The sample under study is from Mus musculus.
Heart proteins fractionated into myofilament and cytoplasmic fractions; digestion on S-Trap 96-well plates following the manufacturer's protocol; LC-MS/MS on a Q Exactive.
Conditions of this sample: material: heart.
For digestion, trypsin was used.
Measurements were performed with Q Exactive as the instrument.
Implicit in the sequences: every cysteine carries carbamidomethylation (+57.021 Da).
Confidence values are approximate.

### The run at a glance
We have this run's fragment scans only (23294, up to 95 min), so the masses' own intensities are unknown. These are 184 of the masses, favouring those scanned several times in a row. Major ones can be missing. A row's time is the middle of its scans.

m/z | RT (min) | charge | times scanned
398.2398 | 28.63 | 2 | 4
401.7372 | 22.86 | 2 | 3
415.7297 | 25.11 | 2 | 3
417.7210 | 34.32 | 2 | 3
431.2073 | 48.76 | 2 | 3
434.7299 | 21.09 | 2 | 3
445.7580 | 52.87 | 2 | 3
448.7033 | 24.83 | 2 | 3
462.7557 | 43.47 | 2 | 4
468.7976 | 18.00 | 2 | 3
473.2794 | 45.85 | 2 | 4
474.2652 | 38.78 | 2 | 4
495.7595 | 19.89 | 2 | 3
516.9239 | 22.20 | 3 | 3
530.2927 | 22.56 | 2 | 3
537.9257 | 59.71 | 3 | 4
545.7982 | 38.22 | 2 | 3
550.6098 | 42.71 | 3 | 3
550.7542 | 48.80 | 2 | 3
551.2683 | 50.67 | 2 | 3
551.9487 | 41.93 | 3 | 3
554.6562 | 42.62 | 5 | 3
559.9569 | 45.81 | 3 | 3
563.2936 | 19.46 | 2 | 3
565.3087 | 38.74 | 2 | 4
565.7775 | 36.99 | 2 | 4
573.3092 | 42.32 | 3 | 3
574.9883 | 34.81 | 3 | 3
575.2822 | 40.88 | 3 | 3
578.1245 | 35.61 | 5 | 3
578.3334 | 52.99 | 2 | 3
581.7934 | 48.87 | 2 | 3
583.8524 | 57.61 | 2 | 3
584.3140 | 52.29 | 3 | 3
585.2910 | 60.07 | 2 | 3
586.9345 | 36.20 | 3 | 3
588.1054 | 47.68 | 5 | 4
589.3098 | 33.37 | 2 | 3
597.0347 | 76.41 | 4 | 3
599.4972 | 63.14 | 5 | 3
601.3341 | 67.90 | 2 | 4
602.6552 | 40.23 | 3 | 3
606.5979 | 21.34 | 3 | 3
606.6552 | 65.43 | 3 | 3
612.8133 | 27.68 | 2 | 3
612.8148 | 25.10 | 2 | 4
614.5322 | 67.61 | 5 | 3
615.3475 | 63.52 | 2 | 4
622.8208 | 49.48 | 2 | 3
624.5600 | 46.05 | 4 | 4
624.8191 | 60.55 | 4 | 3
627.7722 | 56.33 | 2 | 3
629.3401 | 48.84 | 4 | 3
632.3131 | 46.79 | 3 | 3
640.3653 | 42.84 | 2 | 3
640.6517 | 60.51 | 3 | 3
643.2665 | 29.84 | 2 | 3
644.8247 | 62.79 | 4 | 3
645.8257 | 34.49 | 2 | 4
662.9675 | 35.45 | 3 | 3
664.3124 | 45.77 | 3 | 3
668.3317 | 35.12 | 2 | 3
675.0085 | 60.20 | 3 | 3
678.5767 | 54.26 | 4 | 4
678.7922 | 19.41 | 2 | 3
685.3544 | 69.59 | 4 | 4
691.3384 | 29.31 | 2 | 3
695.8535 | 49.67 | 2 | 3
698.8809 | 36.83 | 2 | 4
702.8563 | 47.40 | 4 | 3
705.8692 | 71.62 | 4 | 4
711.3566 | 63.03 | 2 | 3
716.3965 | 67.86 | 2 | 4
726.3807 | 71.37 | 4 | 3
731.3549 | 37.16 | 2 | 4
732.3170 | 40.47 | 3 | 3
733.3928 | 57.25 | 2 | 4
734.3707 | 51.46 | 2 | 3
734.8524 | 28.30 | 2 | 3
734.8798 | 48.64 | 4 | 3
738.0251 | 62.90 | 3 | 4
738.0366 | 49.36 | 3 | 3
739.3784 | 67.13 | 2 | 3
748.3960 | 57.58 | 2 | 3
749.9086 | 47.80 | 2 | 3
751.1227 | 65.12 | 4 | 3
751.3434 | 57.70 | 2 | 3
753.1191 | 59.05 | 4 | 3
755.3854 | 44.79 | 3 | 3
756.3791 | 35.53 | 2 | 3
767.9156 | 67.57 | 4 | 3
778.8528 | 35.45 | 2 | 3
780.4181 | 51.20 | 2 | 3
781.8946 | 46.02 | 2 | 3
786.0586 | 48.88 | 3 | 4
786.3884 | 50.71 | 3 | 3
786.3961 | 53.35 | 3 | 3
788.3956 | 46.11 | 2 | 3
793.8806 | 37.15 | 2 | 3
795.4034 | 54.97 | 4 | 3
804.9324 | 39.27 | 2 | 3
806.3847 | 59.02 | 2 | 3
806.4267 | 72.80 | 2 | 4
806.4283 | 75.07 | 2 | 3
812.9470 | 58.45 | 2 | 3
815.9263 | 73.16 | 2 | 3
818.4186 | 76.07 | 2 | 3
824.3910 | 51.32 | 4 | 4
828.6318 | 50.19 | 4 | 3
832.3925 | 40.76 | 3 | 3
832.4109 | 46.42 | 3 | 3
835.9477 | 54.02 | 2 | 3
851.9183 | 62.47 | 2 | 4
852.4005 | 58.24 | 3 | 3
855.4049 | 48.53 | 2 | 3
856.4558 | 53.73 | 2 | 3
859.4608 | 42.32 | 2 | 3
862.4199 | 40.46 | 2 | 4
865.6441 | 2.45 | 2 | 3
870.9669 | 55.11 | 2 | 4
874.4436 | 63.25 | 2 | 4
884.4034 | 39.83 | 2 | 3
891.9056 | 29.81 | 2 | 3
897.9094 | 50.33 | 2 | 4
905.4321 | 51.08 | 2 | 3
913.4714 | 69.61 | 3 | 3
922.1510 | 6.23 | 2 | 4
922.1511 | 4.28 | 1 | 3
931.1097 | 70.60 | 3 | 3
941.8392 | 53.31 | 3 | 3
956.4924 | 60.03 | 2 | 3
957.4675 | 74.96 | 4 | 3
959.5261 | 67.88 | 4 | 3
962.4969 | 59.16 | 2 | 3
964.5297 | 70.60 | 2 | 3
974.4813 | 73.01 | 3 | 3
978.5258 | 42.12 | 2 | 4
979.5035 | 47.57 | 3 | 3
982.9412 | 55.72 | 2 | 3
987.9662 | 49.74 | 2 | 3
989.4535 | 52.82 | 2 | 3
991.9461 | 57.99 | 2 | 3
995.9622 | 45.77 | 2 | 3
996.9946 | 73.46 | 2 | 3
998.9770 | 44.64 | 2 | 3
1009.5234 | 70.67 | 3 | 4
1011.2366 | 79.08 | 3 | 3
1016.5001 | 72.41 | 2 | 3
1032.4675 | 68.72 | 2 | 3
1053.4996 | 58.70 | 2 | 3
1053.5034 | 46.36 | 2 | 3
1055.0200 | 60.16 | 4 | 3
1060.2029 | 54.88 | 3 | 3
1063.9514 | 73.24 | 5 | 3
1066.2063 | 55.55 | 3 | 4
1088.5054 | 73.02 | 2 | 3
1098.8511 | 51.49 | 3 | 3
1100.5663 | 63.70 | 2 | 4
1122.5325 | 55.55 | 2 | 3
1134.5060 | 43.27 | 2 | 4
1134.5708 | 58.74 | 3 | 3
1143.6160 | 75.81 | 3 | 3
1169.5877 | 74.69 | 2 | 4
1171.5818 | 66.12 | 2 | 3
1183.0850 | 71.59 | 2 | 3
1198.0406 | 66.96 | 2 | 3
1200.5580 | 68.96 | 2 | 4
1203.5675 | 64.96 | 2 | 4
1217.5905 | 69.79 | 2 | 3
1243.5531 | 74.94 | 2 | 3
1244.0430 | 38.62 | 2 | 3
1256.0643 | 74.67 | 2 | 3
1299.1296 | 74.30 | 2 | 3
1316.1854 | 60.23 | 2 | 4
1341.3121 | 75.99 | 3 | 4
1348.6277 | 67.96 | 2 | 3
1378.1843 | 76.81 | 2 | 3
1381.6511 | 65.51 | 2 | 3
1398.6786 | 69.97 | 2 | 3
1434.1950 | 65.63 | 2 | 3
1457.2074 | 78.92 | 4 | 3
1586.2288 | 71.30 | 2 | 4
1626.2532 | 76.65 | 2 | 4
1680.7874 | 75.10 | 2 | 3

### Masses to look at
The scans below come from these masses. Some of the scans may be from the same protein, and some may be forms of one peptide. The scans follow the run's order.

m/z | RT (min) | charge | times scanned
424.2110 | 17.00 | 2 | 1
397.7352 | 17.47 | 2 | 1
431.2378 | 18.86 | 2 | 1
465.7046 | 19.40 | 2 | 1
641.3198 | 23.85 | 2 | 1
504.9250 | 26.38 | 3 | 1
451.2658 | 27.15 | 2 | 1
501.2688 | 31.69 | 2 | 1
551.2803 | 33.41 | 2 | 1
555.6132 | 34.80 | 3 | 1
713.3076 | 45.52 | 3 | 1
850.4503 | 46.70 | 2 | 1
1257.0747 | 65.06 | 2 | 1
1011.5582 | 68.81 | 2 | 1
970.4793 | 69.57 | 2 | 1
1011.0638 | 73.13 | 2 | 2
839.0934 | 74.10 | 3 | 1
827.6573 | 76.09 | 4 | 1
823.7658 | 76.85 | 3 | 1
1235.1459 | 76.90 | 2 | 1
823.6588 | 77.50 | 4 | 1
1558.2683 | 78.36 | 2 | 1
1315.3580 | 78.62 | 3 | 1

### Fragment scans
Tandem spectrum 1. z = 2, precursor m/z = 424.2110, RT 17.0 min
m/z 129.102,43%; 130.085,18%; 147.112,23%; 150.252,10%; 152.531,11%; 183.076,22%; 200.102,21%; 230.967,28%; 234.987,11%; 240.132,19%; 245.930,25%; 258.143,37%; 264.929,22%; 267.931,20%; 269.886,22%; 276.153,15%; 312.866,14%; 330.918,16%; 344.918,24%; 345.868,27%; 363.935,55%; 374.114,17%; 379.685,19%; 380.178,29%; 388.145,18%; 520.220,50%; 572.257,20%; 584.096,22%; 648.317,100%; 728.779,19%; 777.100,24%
Assignments:
648.317: y5
520.220: y4
129.102: y1-18
258.143: y2-18
380.178: y6-17^2
147.112: y1
183.076: b2-17
200.102: b2
572.257: b5
379.685: y6-18^2
130.085: y1-17
374.114: int(DEE)
276.153: y2
Top candidate: AQKDEEK
Conf.: 98%
Runners-up: n/a

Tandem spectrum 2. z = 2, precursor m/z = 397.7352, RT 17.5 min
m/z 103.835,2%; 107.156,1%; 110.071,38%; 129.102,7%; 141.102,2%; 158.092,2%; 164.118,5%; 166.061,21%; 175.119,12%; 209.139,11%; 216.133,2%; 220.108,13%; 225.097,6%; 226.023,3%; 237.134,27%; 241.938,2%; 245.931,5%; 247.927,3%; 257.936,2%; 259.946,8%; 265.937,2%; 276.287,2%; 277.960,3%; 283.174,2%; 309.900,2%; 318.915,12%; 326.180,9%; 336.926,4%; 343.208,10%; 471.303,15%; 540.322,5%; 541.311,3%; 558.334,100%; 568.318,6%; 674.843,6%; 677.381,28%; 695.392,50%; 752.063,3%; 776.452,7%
Assignments:
558.334: y5
695.392: y6
110.071: Imm-H
237.134: b2
175.119: y1
209.139: a2
541.311: y5-17
158.092: y1-17
Top candidate: VHVIGNR
Conf.: 70%
Runners-up: n/a

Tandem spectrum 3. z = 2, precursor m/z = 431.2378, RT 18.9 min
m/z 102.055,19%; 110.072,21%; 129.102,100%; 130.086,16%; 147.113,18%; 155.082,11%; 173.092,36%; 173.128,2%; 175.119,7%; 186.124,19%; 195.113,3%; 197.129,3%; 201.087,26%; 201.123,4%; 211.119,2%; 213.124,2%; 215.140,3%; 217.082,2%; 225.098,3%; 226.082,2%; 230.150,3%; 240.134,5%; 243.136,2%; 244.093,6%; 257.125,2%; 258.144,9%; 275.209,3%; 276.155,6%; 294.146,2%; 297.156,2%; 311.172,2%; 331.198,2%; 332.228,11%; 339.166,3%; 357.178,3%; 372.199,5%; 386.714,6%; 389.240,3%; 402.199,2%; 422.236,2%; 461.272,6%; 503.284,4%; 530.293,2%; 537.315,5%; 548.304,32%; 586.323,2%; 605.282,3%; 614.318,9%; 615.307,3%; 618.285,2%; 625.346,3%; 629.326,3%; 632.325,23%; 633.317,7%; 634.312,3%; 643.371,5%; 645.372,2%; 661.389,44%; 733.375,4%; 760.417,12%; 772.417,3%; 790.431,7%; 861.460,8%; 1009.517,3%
Assignments:
129.102: y1-18
632.325: y5
102.055: Imm-E
147.113: y1
130.086: y1-17
760.417: y6
614.318: y5-18
258.144: y2-18
276.155: y2
372.199: y6-17^2
503.284: y4
389.240: y3
230.150: b2
357.178: int(ENL)
339.166: int(ENL-18)
213.124: b2-17
586.323: b5
243.136: y4-18^2
331.198: a3
422.236: parent-18^2
Top candidate: TKENLEK
Conf.: 99%
Runners-up: n/a

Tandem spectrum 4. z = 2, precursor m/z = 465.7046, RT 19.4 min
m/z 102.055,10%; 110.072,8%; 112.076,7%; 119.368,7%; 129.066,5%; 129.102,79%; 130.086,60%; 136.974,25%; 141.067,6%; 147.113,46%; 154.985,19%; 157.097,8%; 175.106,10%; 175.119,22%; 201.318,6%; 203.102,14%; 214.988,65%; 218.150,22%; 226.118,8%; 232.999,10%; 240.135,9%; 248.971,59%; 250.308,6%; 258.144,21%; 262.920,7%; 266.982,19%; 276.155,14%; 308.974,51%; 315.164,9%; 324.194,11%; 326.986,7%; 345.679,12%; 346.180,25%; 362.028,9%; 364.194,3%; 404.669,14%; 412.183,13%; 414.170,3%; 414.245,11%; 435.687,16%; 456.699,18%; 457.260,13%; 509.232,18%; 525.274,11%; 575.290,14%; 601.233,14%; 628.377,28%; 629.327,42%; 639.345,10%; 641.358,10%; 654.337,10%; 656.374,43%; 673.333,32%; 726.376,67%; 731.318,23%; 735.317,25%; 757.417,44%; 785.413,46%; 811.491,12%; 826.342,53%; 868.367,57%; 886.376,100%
Assignments: none made
Top candidate: no peptide assigned

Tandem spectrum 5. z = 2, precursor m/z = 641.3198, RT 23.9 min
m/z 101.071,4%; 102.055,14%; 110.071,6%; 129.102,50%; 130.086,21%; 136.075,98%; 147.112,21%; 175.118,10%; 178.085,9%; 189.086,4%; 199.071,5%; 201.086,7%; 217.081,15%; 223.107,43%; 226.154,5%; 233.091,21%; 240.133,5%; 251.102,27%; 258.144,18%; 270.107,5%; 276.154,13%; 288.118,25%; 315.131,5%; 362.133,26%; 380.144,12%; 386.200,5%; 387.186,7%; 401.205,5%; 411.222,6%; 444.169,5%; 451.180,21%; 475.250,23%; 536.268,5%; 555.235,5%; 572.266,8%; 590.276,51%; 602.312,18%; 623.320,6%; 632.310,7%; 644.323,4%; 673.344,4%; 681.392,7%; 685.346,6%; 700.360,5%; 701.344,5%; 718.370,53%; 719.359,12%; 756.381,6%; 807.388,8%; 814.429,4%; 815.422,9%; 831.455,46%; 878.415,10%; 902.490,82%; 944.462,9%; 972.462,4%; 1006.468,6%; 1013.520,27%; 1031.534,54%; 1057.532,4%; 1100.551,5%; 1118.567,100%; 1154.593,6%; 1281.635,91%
Assignments:
1118.567: y10
136.075: Imm-Y
1281.635: parent
902.490: y8
1031.534: y9
718.370: y6
590.276: y5
129.102: y1-18
831.455: y7
223.107: a2
1013.520: y9-18
251.102: b2
362.133: b3-18
288.118: int(SEA)
475.250: y4
451.180: b4
130.086: y1-17
233.091: b2-18
147.112: y1
258.144: y2-18
217.081: int(SE)
102.055: Imm-E
276.154: y2
380.144: b3
878.415: b8
807.388: b7
572.266: y5-18
387.186: y3-17
201.086: int(EA)
632.310: parent-18^2
1100.551: y10-18
444.169: int(DAQE)
270.107: int(SEA-18)
386.200: y3-18
700.360: y6-18
199.071: int(SE-18)
701.344: y6-17
315.131: int(DAQ)
101.071: Imm-Q
189.086: int(SE-28)
814.429: y7-17
Top candidate: YSEALKDAQEK
Conf.: 99%
Runners-up: n/a

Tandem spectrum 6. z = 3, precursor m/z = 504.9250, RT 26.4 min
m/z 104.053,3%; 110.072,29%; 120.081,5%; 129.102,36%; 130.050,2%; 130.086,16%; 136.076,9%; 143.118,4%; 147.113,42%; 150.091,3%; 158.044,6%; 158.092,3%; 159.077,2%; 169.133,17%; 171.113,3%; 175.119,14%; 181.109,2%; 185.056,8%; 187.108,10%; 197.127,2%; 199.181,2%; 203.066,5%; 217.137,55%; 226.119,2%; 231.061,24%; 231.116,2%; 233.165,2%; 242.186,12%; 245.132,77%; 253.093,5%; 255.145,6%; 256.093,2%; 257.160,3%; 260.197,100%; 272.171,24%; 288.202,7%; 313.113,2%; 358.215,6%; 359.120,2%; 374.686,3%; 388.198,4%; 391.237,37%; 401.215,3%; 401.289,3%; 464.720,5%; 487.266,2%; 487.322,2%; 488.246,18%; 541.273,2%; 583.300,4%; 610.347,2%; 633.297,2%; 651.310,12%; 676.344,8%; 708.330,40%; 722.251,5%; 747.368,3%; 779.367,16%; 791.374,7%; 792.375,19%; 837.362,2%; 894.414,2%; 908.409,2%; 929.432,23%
Assignments: none made
Top candidate: none found

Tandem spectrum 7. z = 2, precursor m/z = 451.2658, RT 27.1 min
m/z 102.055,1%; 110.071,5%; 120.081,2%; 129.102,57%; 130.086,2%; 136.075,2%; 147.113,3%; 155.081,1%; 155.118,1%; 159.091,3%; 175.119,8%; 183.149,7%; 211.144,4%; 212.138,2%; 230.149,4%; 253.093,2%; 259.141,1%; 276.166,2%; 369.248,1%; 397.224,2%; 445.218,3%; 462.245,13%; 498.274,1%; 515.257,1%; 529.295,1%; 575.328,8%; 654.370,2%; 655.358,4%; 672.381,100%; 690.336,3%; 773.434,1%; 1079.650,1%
Assignments:
672.381: y5
462.245: y3
175.119: y1
575.328: y4
183.149: int(PI-28)
211.144: int(PI)
230.149: b2
655.358: y5-17
445.218: y3-17
159.091: Imm-W
397.224: int(PIW)
212.138: b2-18
654.370: y5-18
276.166: y2
259.141: y2-17
498.274: int(PIWT)
Top candidate: TKPIWTR
Conf.: 90%
Runners-up: KTLPSMPK, probability 5%
The fragments do not clearly separate these candidates.

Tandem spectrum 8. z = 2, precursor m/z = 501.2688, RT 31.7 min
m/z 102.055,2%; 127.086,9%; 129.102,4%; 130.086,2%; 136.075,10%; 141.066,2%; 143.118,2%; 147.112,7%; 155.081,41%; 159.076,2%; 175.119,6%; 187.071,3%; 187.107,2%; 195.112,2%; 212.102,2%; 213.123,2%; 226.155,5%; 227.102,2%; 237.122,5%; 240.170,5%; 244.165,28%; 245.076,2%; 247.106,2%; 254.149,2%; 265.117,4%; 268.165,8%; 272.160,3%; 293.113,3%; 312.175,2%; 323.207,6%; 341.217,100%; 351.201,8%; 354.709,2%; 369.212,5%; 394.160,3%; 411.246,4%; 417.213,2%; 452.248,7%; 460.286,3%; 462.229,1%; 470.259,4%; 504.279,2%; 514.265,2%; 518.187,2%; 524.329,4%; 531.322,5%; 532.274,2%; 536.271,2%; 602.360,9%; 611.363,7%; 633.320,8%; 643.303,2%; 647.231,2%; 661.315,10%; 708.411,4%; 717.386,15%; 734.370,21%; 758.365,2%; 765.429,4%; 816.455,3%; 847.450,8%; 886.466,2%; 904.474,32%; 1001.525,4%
Assignments: none made
Top candidate: no confident match

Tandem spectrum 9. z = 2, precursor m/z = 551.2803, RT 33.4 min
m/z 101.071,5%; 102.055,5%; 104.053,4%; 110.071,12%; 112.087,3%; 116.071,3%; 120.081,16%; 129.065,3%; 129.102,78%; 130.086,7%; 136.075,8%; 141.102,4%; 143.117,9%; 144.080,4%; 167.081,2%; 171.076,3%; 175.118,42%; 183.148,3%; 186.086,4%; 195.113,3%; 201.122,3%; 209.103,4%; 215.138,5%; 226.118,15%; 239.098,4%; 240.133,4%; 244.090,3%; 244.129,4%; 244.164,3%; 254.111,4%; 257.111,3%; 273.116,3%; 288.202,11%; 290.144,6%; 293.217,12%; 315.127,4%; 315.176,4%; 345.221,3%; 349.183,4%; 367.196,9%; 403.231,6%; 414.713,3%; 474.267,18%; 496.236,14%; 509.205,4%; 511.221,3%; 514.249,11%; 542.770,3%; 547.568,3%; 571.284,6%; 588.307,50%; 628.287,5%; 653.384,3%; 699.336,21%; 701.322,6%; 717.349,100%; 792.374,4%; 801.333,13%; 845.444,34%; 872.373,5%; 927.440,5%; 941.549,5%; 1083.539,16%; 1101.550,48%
Assignments:
717.349: y6
588.307: y5
1101.550: parent
175.118: y1
845.444: y7
699.336: b6
474.267: y4
496.236: b4-18
514.249: b4
367.196: b3-18
571.284: y5-17
290.144: y2
403.231: y3
927.440: b8
628.287: b5
102.055: Imm-E
315.127: int(ENA)
186.086: int(NA)
244.129: int(DK)
414.713: y7-17^2
257.111: b2
273.116: y2-17
244.090: int(EN)
112.087: Imm-R-17
542.770: parent-17^2
Top candidate: (fo)-LDKENALDR
Conf.: 65%
Runners-up: (fo)-LDKENAIDR, probability 25%
The sequence fits with Ile and with Leu.

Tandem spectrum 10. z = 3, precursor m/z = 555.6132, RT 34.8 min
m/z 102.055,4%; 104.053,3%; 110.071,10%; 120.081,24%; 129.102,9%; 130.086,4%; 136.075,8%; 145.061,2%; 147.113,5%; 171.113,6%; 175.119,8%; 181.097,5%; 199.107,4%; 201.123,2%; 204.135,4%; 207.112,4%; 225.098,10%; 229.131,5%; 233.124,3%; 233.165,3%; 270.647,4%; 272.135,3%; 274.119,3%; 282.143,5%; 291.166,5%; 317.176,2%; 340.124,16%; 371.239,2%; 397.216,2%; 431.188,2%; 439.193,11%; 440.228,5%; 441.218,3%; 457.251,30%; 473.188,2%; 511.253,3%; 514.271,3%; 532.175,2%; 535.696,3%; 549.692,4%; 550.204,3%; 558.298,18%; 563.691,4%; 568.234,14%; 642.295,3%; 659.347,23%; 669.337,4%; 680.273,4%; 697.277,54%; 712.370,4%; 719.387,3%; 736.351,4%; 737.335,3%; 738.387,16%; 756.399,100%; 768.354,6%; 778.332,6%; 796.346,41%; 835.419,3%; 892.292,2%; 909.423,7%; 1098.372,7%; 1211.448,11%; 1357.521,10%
Assignments:
756.399: y7
697.277: b6
796.346: b7
457.251: y4
659.347: y6
558.298: y5
340.124: b3
738.387: y7-18
568.234: b5
439.193: b4
225.098: b2
110.071: Imm-H
175.119: y1
909.423: b8
768.354: a7
171.113: int(PT-28)
778.332: b7-18
440.228: y4-17
181.097: int(PT-18)
229.131: y4^2
199.107: int(PT)
102.055: Imm-E
270.647: y5-18^2
272.135: y2-17
473.188: int(DVEE)
Top candidate: SHDVEEVLPTTPANR
Conf.: 99%
Runners-up: n/a

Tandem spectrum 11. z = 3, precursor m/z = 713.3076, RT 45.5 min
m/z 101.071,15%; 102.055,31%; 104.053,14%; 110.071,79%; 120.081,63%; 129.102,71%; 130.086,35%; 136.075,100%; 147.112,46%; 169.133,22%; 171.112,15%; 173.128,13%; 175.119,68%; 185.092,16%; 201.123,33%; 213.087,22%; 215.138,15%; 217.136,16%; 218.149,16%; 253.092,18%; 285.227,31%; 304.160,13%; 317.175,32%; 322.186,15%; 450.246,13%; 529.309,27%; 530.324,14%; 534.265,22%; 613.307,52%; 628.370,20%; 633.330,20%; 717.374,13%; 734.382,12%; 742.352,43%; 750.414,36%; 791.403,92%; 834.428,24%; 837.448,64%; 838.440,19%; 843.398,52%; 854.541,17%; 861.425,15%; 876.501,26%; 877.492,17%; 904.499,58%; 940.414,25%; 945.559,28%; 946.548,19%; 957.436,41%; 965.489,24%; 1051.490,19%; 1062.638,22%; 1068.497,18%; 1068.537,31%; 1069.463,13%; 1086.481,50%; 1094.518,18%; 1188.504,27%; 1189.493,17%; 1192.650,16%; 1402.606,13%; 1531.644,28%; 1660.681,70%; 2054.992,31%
Assignments: none made
Top candidate: no peptide assigned

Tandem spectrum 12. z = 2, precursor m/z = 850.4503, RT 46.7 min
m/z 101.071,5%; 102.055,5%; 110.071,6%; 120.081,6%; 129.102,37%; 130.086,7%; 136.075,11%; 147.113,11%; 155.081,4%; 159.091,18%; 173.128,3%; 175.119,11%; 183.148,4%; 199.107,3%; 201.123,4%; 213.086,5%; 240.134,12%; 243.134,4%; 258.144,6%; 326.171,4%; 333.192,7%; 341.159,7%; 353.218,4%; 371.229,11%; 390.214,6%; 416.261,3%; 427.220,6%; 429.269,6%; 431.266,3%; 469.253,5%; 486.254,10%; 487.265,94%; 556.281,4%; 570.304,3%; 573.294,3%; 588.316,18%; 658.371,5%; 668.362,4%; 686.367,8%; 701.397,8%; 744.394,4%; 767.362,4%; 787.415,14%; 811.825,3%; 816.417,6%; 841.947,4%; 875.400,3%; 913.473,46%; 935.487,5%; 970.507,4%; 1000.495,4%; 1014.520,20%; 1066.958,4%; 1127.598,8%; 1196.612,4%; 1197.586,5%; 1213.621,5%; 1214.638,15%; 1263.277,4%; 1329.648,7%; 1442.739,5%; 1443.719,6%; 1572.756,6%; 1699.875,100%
Assignments:
1699.875: parent
487.265: y4
913.473: y8
129.102: y1-18
1014.520: y9
588.316: y5
159.091: Imm-W
1214.638: y11
787.415: b7
240.134: b2-18
147.113: y1
371.229: b3
486.254: b4
1127.598: y10
686.367: b6
701.397: y6
333.192: y2
1329.648: y12
341.159: int(PGW)
130.086: y1-17
427.220: int(ITPD)
390.214: y3
258.144: b2
816.417: y7
102.055: Imm-E
658.371: a6
1213.621: b11
1442.739: y13
469.253: y4-18
213.086: int(PD)
155.081: int(PG)
1196.612: b11-17
243.134: int(EL)
353.218: b3-18
201.123: int(SI)
841.947: parent-17^2
668.362: b6-18
326.171: int(PDI)
573.294: b5
173.128: int(SI-28)
570.304: y5-18
199.107: int(TP)
Top candidate: KELDSITPDITPGWK
Conf.: 99%
Runners-up: n/a

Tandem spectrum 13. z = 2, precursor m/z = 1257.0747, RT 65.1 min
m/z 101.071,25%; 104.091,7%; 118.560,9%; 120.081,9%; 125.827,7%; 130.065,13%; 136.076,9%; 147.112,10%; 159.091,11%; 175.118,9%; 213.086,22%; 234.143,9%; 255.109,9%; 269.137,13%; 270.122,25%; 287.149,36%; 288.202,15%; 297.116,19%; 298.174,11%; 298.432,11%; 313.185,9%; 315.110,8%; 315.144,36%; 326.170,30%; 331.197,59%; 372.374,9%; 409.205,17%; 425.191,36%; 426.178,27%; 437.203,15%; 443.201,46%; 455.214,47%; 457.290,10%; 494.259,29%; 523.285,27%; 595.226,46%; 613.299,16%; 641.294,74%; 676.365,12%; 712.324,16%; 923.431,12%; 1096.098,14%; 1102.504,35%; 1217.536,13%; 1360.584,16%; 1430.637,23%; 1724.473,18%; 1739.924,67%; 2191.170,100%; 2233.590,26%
Assignments:
641.294: y5
331.197: y3
455.214: int(PDIE)
443.201: b3
287.149: a2
315.144: b2
425.191: b3-18
326.170: int(PDI)
494.259: y4
426.178: b3-17
101.071: a1
213.086: int(PD)
712.324: int(PDIEWA)
676.365: y6-64
159.091: Imm-W
147.112: y1
234.143: y2
313.185: y3-18
136.076: Imm-Y
120.081: Imm-F
Top candidate: QWQPDIEWAEQFSGAVM(ox)YPSK
Conf.: 90%
Runners-up: n/a

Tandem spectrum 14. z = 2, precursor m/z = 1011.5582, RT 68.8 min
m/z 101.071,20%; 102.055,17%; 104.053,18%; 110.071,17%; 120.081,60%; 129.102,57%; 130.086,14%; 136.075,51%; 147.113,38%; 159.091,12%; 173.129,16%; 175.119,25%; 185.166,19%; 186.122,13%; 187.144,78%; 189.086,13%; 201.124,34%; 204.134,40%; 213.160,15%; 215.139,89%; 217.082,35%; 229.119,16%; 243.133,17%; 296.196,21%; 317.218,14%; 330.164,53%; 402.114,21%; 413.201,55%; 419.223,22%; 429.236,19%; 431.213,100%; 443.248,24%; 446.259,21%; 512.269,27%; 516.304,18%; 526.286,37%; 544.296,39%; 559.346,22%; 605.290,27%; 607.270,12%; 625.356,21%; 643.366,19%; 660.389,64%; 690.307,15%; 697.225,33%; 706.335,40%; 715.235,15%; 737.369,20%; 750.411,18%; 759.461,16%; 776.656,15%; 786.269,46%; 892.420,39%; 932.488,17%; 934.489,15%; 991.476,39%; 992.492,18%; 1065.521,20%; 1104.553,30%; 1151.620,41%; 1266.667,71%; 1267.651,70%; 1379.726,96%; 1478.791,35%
Assignments:
431.213: b4
1379.726: y13
215.139: b2
187.144: a2
1266.667: y12
660.389: y6
129.102: y1-18
413.201: b4-18
330.164: int(ITD)
136.075: Imm-Y
1151.620: y11
204.134: y2
544.296: b5
147.113: y1
526.286: b5-18
1478.791: y14
217.082: int(TD)
201.124: int(VT)
443.248: int(ITDI)
559.346: y5
446.259: y4
625.356: b6-18
643.366: b6
429.236: y4-17
185.166: int(IV-28)
516.304: a5
243.133: int(LE)
102.055: Imm-E
229.119: int(DI)
759.461: y7
173.129: int(VT-28)
213.160: int(IV)
130.086: y1-17
317.218: y3
186.122: y2-18
189.086: int(TD-28)
Top candidate: TITDIVLN(deam)GTAYVTLEIGK
Conf.: 98%
Runners-up: n/a

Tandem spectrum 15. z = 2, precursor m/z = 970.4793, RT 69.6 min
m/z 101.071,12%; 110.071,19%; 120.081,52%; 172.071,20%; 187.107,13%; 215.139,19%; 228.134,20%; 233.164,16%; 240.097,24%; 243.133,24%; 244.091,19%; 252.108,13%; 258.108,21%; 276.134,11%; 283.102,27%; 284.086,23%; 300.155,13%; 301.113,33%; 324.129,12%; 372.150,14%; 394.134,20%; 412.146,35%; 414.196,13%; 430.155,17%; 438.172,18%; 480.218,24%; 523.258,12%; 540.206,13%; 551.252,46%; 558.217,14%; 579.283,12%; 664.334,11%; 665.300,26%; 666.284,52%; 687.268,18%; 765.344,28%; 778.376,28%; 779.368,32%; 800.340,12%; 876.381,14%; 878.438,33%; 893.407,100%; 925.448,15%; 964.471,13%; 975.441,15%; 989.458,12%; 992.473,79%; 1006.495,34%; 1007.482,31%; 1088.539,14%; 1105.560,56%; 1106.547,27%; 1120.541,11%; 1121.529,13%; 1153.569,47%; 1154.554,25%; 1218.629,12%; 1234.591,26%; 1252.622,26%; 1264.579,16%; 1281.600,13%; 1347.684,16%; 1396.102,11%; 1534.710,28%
Assignments: none made
Top candidate: no reliable match

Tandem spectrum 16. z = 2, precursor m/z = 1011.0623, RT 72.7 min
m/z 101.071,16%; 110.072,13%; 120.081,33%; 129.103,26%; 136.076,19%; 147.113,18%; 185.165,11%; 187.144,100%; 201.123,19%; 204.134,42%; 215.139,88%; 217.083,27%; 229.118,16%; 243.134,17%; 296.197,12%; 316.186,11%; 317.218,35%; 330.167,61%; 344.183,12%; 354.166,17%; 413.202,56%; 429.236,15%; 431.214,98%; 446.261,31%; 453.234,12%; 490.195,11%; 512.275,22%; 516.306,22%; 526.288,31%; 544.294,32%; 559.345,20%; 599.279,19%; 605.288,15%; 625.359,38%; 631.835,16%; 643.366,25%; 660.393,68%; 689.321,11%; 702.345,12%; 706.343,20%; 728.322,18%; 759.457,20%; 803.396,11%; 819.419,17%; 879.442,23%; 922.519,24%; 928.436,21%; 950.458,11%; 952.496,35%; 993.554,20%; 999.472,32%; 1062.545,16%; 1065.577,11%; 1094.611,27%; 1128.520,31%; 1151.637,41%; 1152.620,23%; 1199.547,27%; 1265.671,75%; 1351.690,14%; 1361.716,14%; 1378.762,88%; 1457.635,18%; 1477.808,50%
Relative to scan 14, the neutral mass is about 0.99 Da lighter. The peaks in common include scan 14's y1, y2, y3, y4, y5, y6, y7 and y11. Moved by the same mass: that scan's y12 to 1265.671, y13 to 1378.762.
Assignments:
187.144: a2
431.214: b4
1378.762: y13
215.139: b2
1265.671: y12
660.393: y6
330.167: int(ITD)
413.202: b4-18
204.134: y2
1151.637: y11
625.359: b6-18
317.218: y3
544.294: b5
446.261: y4
526.288: b5-18
1094.611: y10
217.083: int(TD)
129.103: y1-18
643.366: b6
922.519: y8
516.306: a5
559.345: y5
759.457: y7
993.554: y9
201.123: int(VT)
136.076: Imm-Y
147.113: y1
243.134: int(LE)
229.118: int(DI)
429.236: y4-17
344.183: int(TLE)
316.186: b3
Top candidate: TITDIVLNGTAYVTLEIGK
Conf.: 99%
Runners-up: n/a

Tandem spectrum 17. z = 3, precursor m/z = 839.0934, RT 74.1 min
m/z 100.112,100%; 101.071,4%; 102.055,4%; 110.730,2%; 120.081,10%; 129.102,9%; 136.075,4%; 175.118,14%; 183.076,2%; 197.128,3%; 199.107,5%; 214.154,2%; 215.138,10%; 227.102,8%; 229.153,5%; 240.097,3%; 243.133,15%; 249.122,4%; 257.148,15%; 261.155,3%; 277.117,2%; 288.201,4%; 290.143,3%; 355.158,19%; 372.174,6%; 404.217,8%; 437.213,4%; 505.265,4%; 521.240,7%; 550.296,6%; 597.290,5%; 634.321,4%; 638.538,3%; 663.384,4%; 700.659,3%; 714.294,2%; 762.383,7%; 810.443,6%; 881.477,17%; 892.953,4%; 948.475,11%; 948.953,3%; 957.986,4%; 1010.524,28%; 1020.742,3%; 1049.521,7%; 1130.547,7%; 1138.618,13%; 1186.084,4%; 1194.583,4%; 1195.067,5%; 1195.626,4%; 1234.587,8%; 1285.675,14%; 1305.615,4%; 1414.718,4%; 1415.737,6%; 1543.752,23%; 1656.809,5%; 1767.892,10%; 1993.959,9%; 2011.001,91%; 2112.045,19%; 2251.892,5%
Assignments: none made
Top candidate: no confident match
Part of the spectrum fits: LEEAGGATSVQIEMNK/2 at m/z 838.91, with b2 243.133, y2 261.155, b3 372.174, y4 521.240, y5 634.321, y6 762.383, y8 948.475

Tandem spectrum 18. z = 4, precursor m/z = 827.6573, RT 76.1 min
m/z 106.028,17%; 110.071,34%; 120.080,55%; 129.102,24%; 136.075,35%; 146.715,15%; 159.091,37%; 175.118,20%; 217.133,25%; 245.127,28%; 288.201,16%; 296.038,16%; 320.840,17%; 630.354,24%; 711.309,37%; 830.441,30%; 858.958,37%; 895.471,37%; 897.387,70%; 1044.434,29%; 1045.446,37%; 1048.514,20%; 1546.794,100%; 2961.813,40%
Assignments:
1546.794: b14
897.387: y6
120.080: Imm-F
711.309: y5
858.958: b16^2
159.091: Imm-W
110.071: Imm-H
830.441: b15^2
245.127: int(PF)
217.133: int(PF-28)
175.118: y1
Top candidate: ILNHIM(ox)AVTTHALDIGAMTPFFWMFEER
Conf.: 60%
Runners-up: n/a

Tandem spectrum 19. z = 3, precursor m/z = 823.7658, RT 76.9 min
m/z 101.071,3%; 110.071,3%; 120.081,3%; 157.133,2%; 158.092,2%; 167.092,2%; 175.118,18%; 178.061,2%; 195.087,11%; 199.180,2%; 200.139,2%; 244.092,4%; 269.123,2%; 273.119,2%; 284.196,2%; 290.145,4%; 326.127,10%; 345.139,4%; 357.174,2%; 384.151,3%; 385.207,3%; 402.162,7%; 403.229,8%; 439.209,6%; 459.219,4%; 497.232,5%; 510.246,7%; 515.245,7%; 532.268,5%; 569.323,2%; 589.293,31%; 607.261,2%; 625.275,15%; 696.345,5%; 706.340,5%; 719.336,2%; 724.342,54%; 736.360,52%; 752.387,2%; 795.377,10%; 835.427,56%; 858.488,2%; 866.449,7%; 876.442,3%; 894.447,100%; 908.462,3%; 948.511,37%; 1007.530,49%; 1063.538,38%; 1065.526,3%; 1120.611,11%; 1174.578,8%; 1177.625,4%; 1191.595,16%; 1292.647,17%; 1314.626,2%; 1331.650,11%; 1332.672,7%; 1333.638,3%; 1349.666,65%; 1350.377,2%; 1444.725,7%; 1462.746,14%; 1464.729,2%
Assignments:
894.447: b9
1349.666: y12
835.427: y7
724.342: b7
736.360: y6
1007.530: b10
1063.538: y9
948.511: y8
589.293: y5
175.118: y1
1292.647: y11
1191.595: y10
625.275: b6
1462.746: y13
1331.650: y12-18
195.087: b2
1120.611: b11
326.127: b3
403.229: y3
1174.578: y10-17
402.162: int(GTQD)
866.449: a9
515.245: y4-17
510.246: b5
439.209: b4
696.345: a7
532.268: y4
244.092: int(QD)
1177.625: b12
345.139: int(TQD)
290.145: y2
120.081: Imm-F
110.071: Imm-H
101.071: Imm-Q
385.207: int(ADVV)
876.442: b9-18
607.261: b6-18
357.174: int(QDI)
167.092: a2
158.092: y1-17
719.336: y6-17
284.196: int(VAI)
273.119: y2-17
752.387: b15-18^2
Top candidate: GHMLADVVAIIGTQDIVFGEIDR
Conf.: 98%
Runners-up: n/a

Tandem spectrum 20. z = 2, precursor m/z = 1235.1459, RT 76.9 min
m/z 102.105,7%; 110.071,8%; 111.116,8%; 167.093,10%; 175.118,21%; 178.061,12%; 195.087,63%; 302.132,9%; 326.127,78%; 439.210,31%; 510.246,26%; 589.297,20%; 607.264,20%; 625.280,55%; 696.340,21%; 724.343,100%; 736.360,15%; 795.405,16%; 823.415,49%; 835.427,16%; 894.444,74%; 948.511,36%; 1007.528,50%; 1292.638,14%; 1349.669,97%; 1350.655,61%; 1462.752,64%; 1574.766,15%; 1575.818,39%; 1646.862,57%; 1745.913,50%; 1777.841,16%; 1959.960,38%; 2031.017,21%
Same neutral mass as scan 19, at another charge and at about the same time. The peaks in common include that scan's y1, y5, y6, y7, y8, y11, y12 and y13.
Assignments:
724.343: b7
1349.669: y12
326.127: b3
894.444: b9
1462.752: y13
195.087: b2
1646.862: y15
625.280: b6
1745.913: y16
1007.528: b10
823.415: b8
1575.818: y14
948.511: y8
439.210: b4
510.246: b5
175.118: y1
607.264: b6-18
589.297: y5
835.427: y7
736.360: y6
1292.638: y11
167.093: a2
110.071: Imm-H
Top candidate: GHMLADVVAIIGTQDIVFGEIDR
Conf.: 99%
Runners-up: n/a

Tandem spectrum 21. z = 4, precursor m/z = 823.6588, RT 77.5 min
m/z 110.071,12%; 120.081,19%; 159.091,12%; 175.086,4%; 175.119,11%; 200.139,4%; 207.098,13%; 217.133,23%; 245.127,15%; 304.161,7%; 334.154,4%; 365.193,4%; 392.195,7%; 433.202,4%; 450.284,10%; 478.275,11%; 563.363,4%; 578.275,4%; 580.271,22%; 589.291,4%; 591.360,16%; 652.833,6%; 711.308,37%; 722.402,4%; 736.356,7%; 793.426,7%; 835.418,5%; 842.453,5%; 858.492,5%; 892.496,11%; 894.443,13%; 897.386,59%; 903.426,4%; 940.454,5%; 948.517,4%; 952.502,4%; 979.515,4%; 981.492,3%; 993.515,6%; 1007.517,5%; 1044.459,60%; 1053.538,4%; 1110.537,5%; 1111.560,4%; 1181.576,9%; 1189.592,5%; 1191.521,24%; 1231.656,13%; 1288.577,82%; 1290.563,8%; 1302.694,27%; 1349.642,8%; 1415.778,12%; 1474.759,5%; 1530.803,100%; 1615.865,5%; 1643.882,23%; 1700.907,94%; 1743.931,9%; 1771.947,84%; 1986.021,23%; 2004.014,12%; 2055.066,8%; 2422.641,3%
Assignments:
1530.803: b14
1700.907: b16
1771.947: b17
1288.577: y9
1044.459: y7
897.386: y6
711.308: y5
1302.694: b12
1191.521: y8
1986.021: b19-18
217.133: int(PF-28)
1643.882: b15
580.271: y4
120.081: Imm-F
591.360: b5
245.127: int(PF)
1231.656: b11
2004.014: b19
159.091: Imm-W
1415.778: b13
110.071: Imm-H
892.496: b8
175.119: y1
478.275: b4
450.284: a4
392.195: int(PFF)
304.161: y2
793.426: b7
993.515: b19-18^2
1189.592: b22-17^2
842.453: b16-17^2
563.363: a5
433.202: y3
334.154: int(FW)
578.275: int(PFFW)
722.402: b6
365.193: int(LNH)
Top candidate: ILNHIMAVTTHALDIGAMTPFFWMFEER
Conf.: 99%
Runners-up: n/a
Likely interfering peptide: GHMLADVVAIIGTQDIVFGEIDR/3 at m/z 823.77, with y5 589.291, y6 736.356, b9 894.443, y8 948.517

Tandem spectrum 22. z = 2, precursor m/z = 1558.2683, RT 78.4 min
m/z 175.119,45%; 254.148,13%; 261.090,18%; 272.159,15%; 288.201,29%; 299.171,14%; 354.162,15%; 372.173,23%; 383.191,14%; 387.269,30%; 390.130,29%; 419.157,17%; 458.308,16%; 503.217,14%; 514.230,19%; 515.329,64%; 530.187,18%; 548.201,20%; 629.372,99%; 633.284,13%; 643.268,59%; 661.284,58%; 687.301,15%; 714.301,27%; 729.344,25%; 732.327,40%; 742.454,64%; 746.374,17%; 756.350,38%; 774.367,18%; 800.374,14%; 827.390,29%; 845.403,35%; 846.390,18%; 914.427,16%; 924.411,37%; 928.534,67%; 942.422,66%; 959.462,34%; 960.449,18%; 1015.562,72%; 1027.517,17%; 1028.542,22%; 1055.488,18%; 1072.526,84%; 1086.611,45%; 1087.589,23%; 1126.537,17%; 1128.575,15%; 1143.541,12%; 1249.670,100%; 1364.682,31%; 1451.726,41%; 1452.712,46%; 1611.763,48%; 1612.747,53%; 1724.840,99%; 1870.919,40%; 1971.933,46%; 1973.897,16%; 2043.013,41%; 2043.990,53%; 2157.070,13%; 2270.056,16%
Assignments:
1249.670: y11
1724.840: y15
629.372: y6
1072.526: b10
1015.562: y9
928.534: y8
942.422: b9-17
515.329: y5
742.454: y7
643.268: b6-18
661.284: b6
2043.990: y18
1611.763: y14
1086.611: y10
175.119: y1
1451.726: y13
756.350: b7-18
845.403: b8
1364.682: y12
387.269: y3
827.390: b8-18
390.130: int(MEE)
288.201: y2
372.173: int(EEL)
514.230: b5-18
261.090: int(ME)
774.367: b7
746.374: a7
1126.537: b11-17
419.157: int(GTME)
458.308: y4
354.162: int(EEL-18)
272.159: b3
503.217: int(MEEL)
299.171: int(LAN)
2157.070: y19
254.148: b3-18
Top candidate: LGTMEELANLATFLCSDYASWINGAVIR
Conf.: 98%
Runners-up: n/a

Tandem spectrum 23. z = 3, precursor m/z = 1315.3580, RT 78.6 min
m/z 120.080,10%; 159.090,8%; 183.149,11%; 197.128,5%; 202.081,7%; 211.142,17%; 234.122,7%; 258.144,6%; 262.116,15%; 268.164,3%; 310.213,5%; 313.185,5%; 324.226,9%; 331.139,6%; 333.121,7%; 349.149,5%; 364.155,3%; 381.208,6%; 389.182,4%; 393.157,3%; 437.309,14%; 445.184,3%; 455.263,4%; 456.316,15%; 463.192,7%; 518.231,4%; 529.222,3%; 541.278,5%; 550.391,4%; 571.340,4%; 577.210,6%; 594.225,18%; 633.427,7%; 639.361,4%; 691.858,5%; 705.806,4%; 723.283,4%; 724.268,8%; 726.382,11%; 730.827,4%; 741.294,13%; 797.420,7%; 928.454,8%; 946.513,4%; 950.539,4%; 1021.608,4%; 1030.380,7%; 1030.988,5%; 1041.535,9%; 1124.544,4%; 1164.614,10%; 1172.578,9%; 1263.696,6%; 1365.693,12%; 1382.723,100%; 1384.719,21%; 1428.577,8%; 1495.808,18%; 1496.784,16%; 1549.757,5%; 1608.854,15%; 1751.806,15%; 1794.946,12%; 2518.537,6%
Assignments:
1382.723: y12
594.225: b5
1495.808: y13
211.142: int(PL)
1751.806: b16
262.116: b2
1608.854: y14
437.309: int(PLII)
741.294: b6
1365.693: y12-17
1794.946: y15
726.382: y6
183.149: int(PL-28)
120.080: Imm-F
324.226: int(PLI)
1041.535: y9
1172.578: y10
159.090: Imm-W
928.454: y8
724.268: b6-17
1428.577: b13
463.192: b4
797.420: y7
1030.380: b9
234.122: a2
202.081: int(SN)
333.121: int(SNM)
577.210: b5-17
331.139: b3-18
691.858: y12^2
349.149: b3
639.361: y5
723.283: b6-18
550.391: int(PLIIL)
455.263: int(LPLM)
445.184: b4-18
393.157: int(NMF)
Top candidate: NFSNMFSSDPLSTPLIILTAWLLPLMLMASQNHLK
Conf.: 90%
Runners-up: n/a
Likely interfering peptide: TVGMVAGDEESYEVFADLFDPVIK/2 at m/z 1316.13, with b3 258.144, b4 389.182, y4 456.316, y5 571.340, y8 946.513, y10 1164.614

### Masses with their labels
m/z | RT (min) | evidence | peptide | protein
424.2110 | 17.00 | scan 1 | AQKDEEK | Tpm1
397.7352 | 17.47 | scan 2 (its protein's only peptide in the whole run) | VHVIGNR (uncertain) | Syne1, if the peptide is right (rests on one peptide)
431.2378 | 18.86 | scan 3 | TKENLEK | Cavin1
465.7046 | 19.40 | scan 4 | not assigned | -
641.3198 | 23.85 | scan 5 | YSEALKDAQEK | Tpm1 (or a close relative)
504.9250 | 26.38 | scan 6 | not assigned | -
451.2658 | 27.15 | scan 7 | TKPIWTR | -
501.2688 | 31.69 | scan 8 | not assigned | -
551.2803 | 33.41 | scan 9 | (fo)-LDKENALDR (I or L uncertain) | Tpm1 (or a close relative)
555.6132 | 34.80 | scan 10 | SHDVEEVLPTTPANR | Sgca
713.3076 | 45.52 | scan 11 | not assigned | -
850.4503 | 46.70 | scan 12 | KELDSITPDITPGWK | Immt
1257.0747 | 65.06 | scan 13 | QWQPDIEWAEQFSGAVM(ox)YPSK | Ndufs2
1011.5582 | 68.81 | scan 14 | TITDIVLN(deam)GTAYVTLEIGK | Decr1
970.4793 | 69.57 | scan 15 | not assigned | -
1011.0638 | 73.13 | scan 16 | TITDIVLNGTAYVTLEIGK | Decr1
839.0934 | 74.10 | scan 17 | not assigned | -
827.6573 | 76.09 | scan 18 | ILNHIM(ox)AVTTHALDIGAMTPFFWMFEER (uncertain) | Ndufs2, if the peptide is right
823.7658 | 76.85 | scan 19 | GHMLADVVAIIGTQDIVFGEIDR | Ndufs2
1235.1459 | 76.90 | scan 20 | GHMLADVVAIIGTQDIVFGEIDR | Ndufs2
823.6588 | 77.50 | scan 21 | ILNHIMAVTTHALDIGAMTPFFWMFEER | Ndufs2
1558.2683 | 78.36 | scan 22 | LGTMEELANLATFLCSDYASWINGAVIR | Decr1
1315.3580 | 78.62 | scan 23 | NFSNMFSSDPLSTPLIILTAWLLPLMLMASQNHLK | Mtnd4

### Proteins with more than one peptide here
- Scans 1, 5 and 9: 3 peptides of Tropomyosin alpha-1 chain (Tpm1, P58771). These scans cover residues 13-21, 60-70 and 134-140 of its 284 residues. 2 of the peptides could also come from a close relative.
- Scans 13, 19, 20 and 21: 3 peptides of NADH dehydrogenase [ubiquinone] iron-sulfur protein 2, mitochondrial (Ndufs2, Q91WD5). These scans cover residues 36-56, 180-207 and 441-463 of its 463 residues. Scan 18 may belong here too.
- Scans 14, 16 and 22: 2 peptides of 2,4-dienoyl-CoA reductase [(3E)-enoyl-CoA-producing], mitochondrial (Decr1, Q9CQ62). These scans cover residues 163-181 and 271-298 of its 335 residues.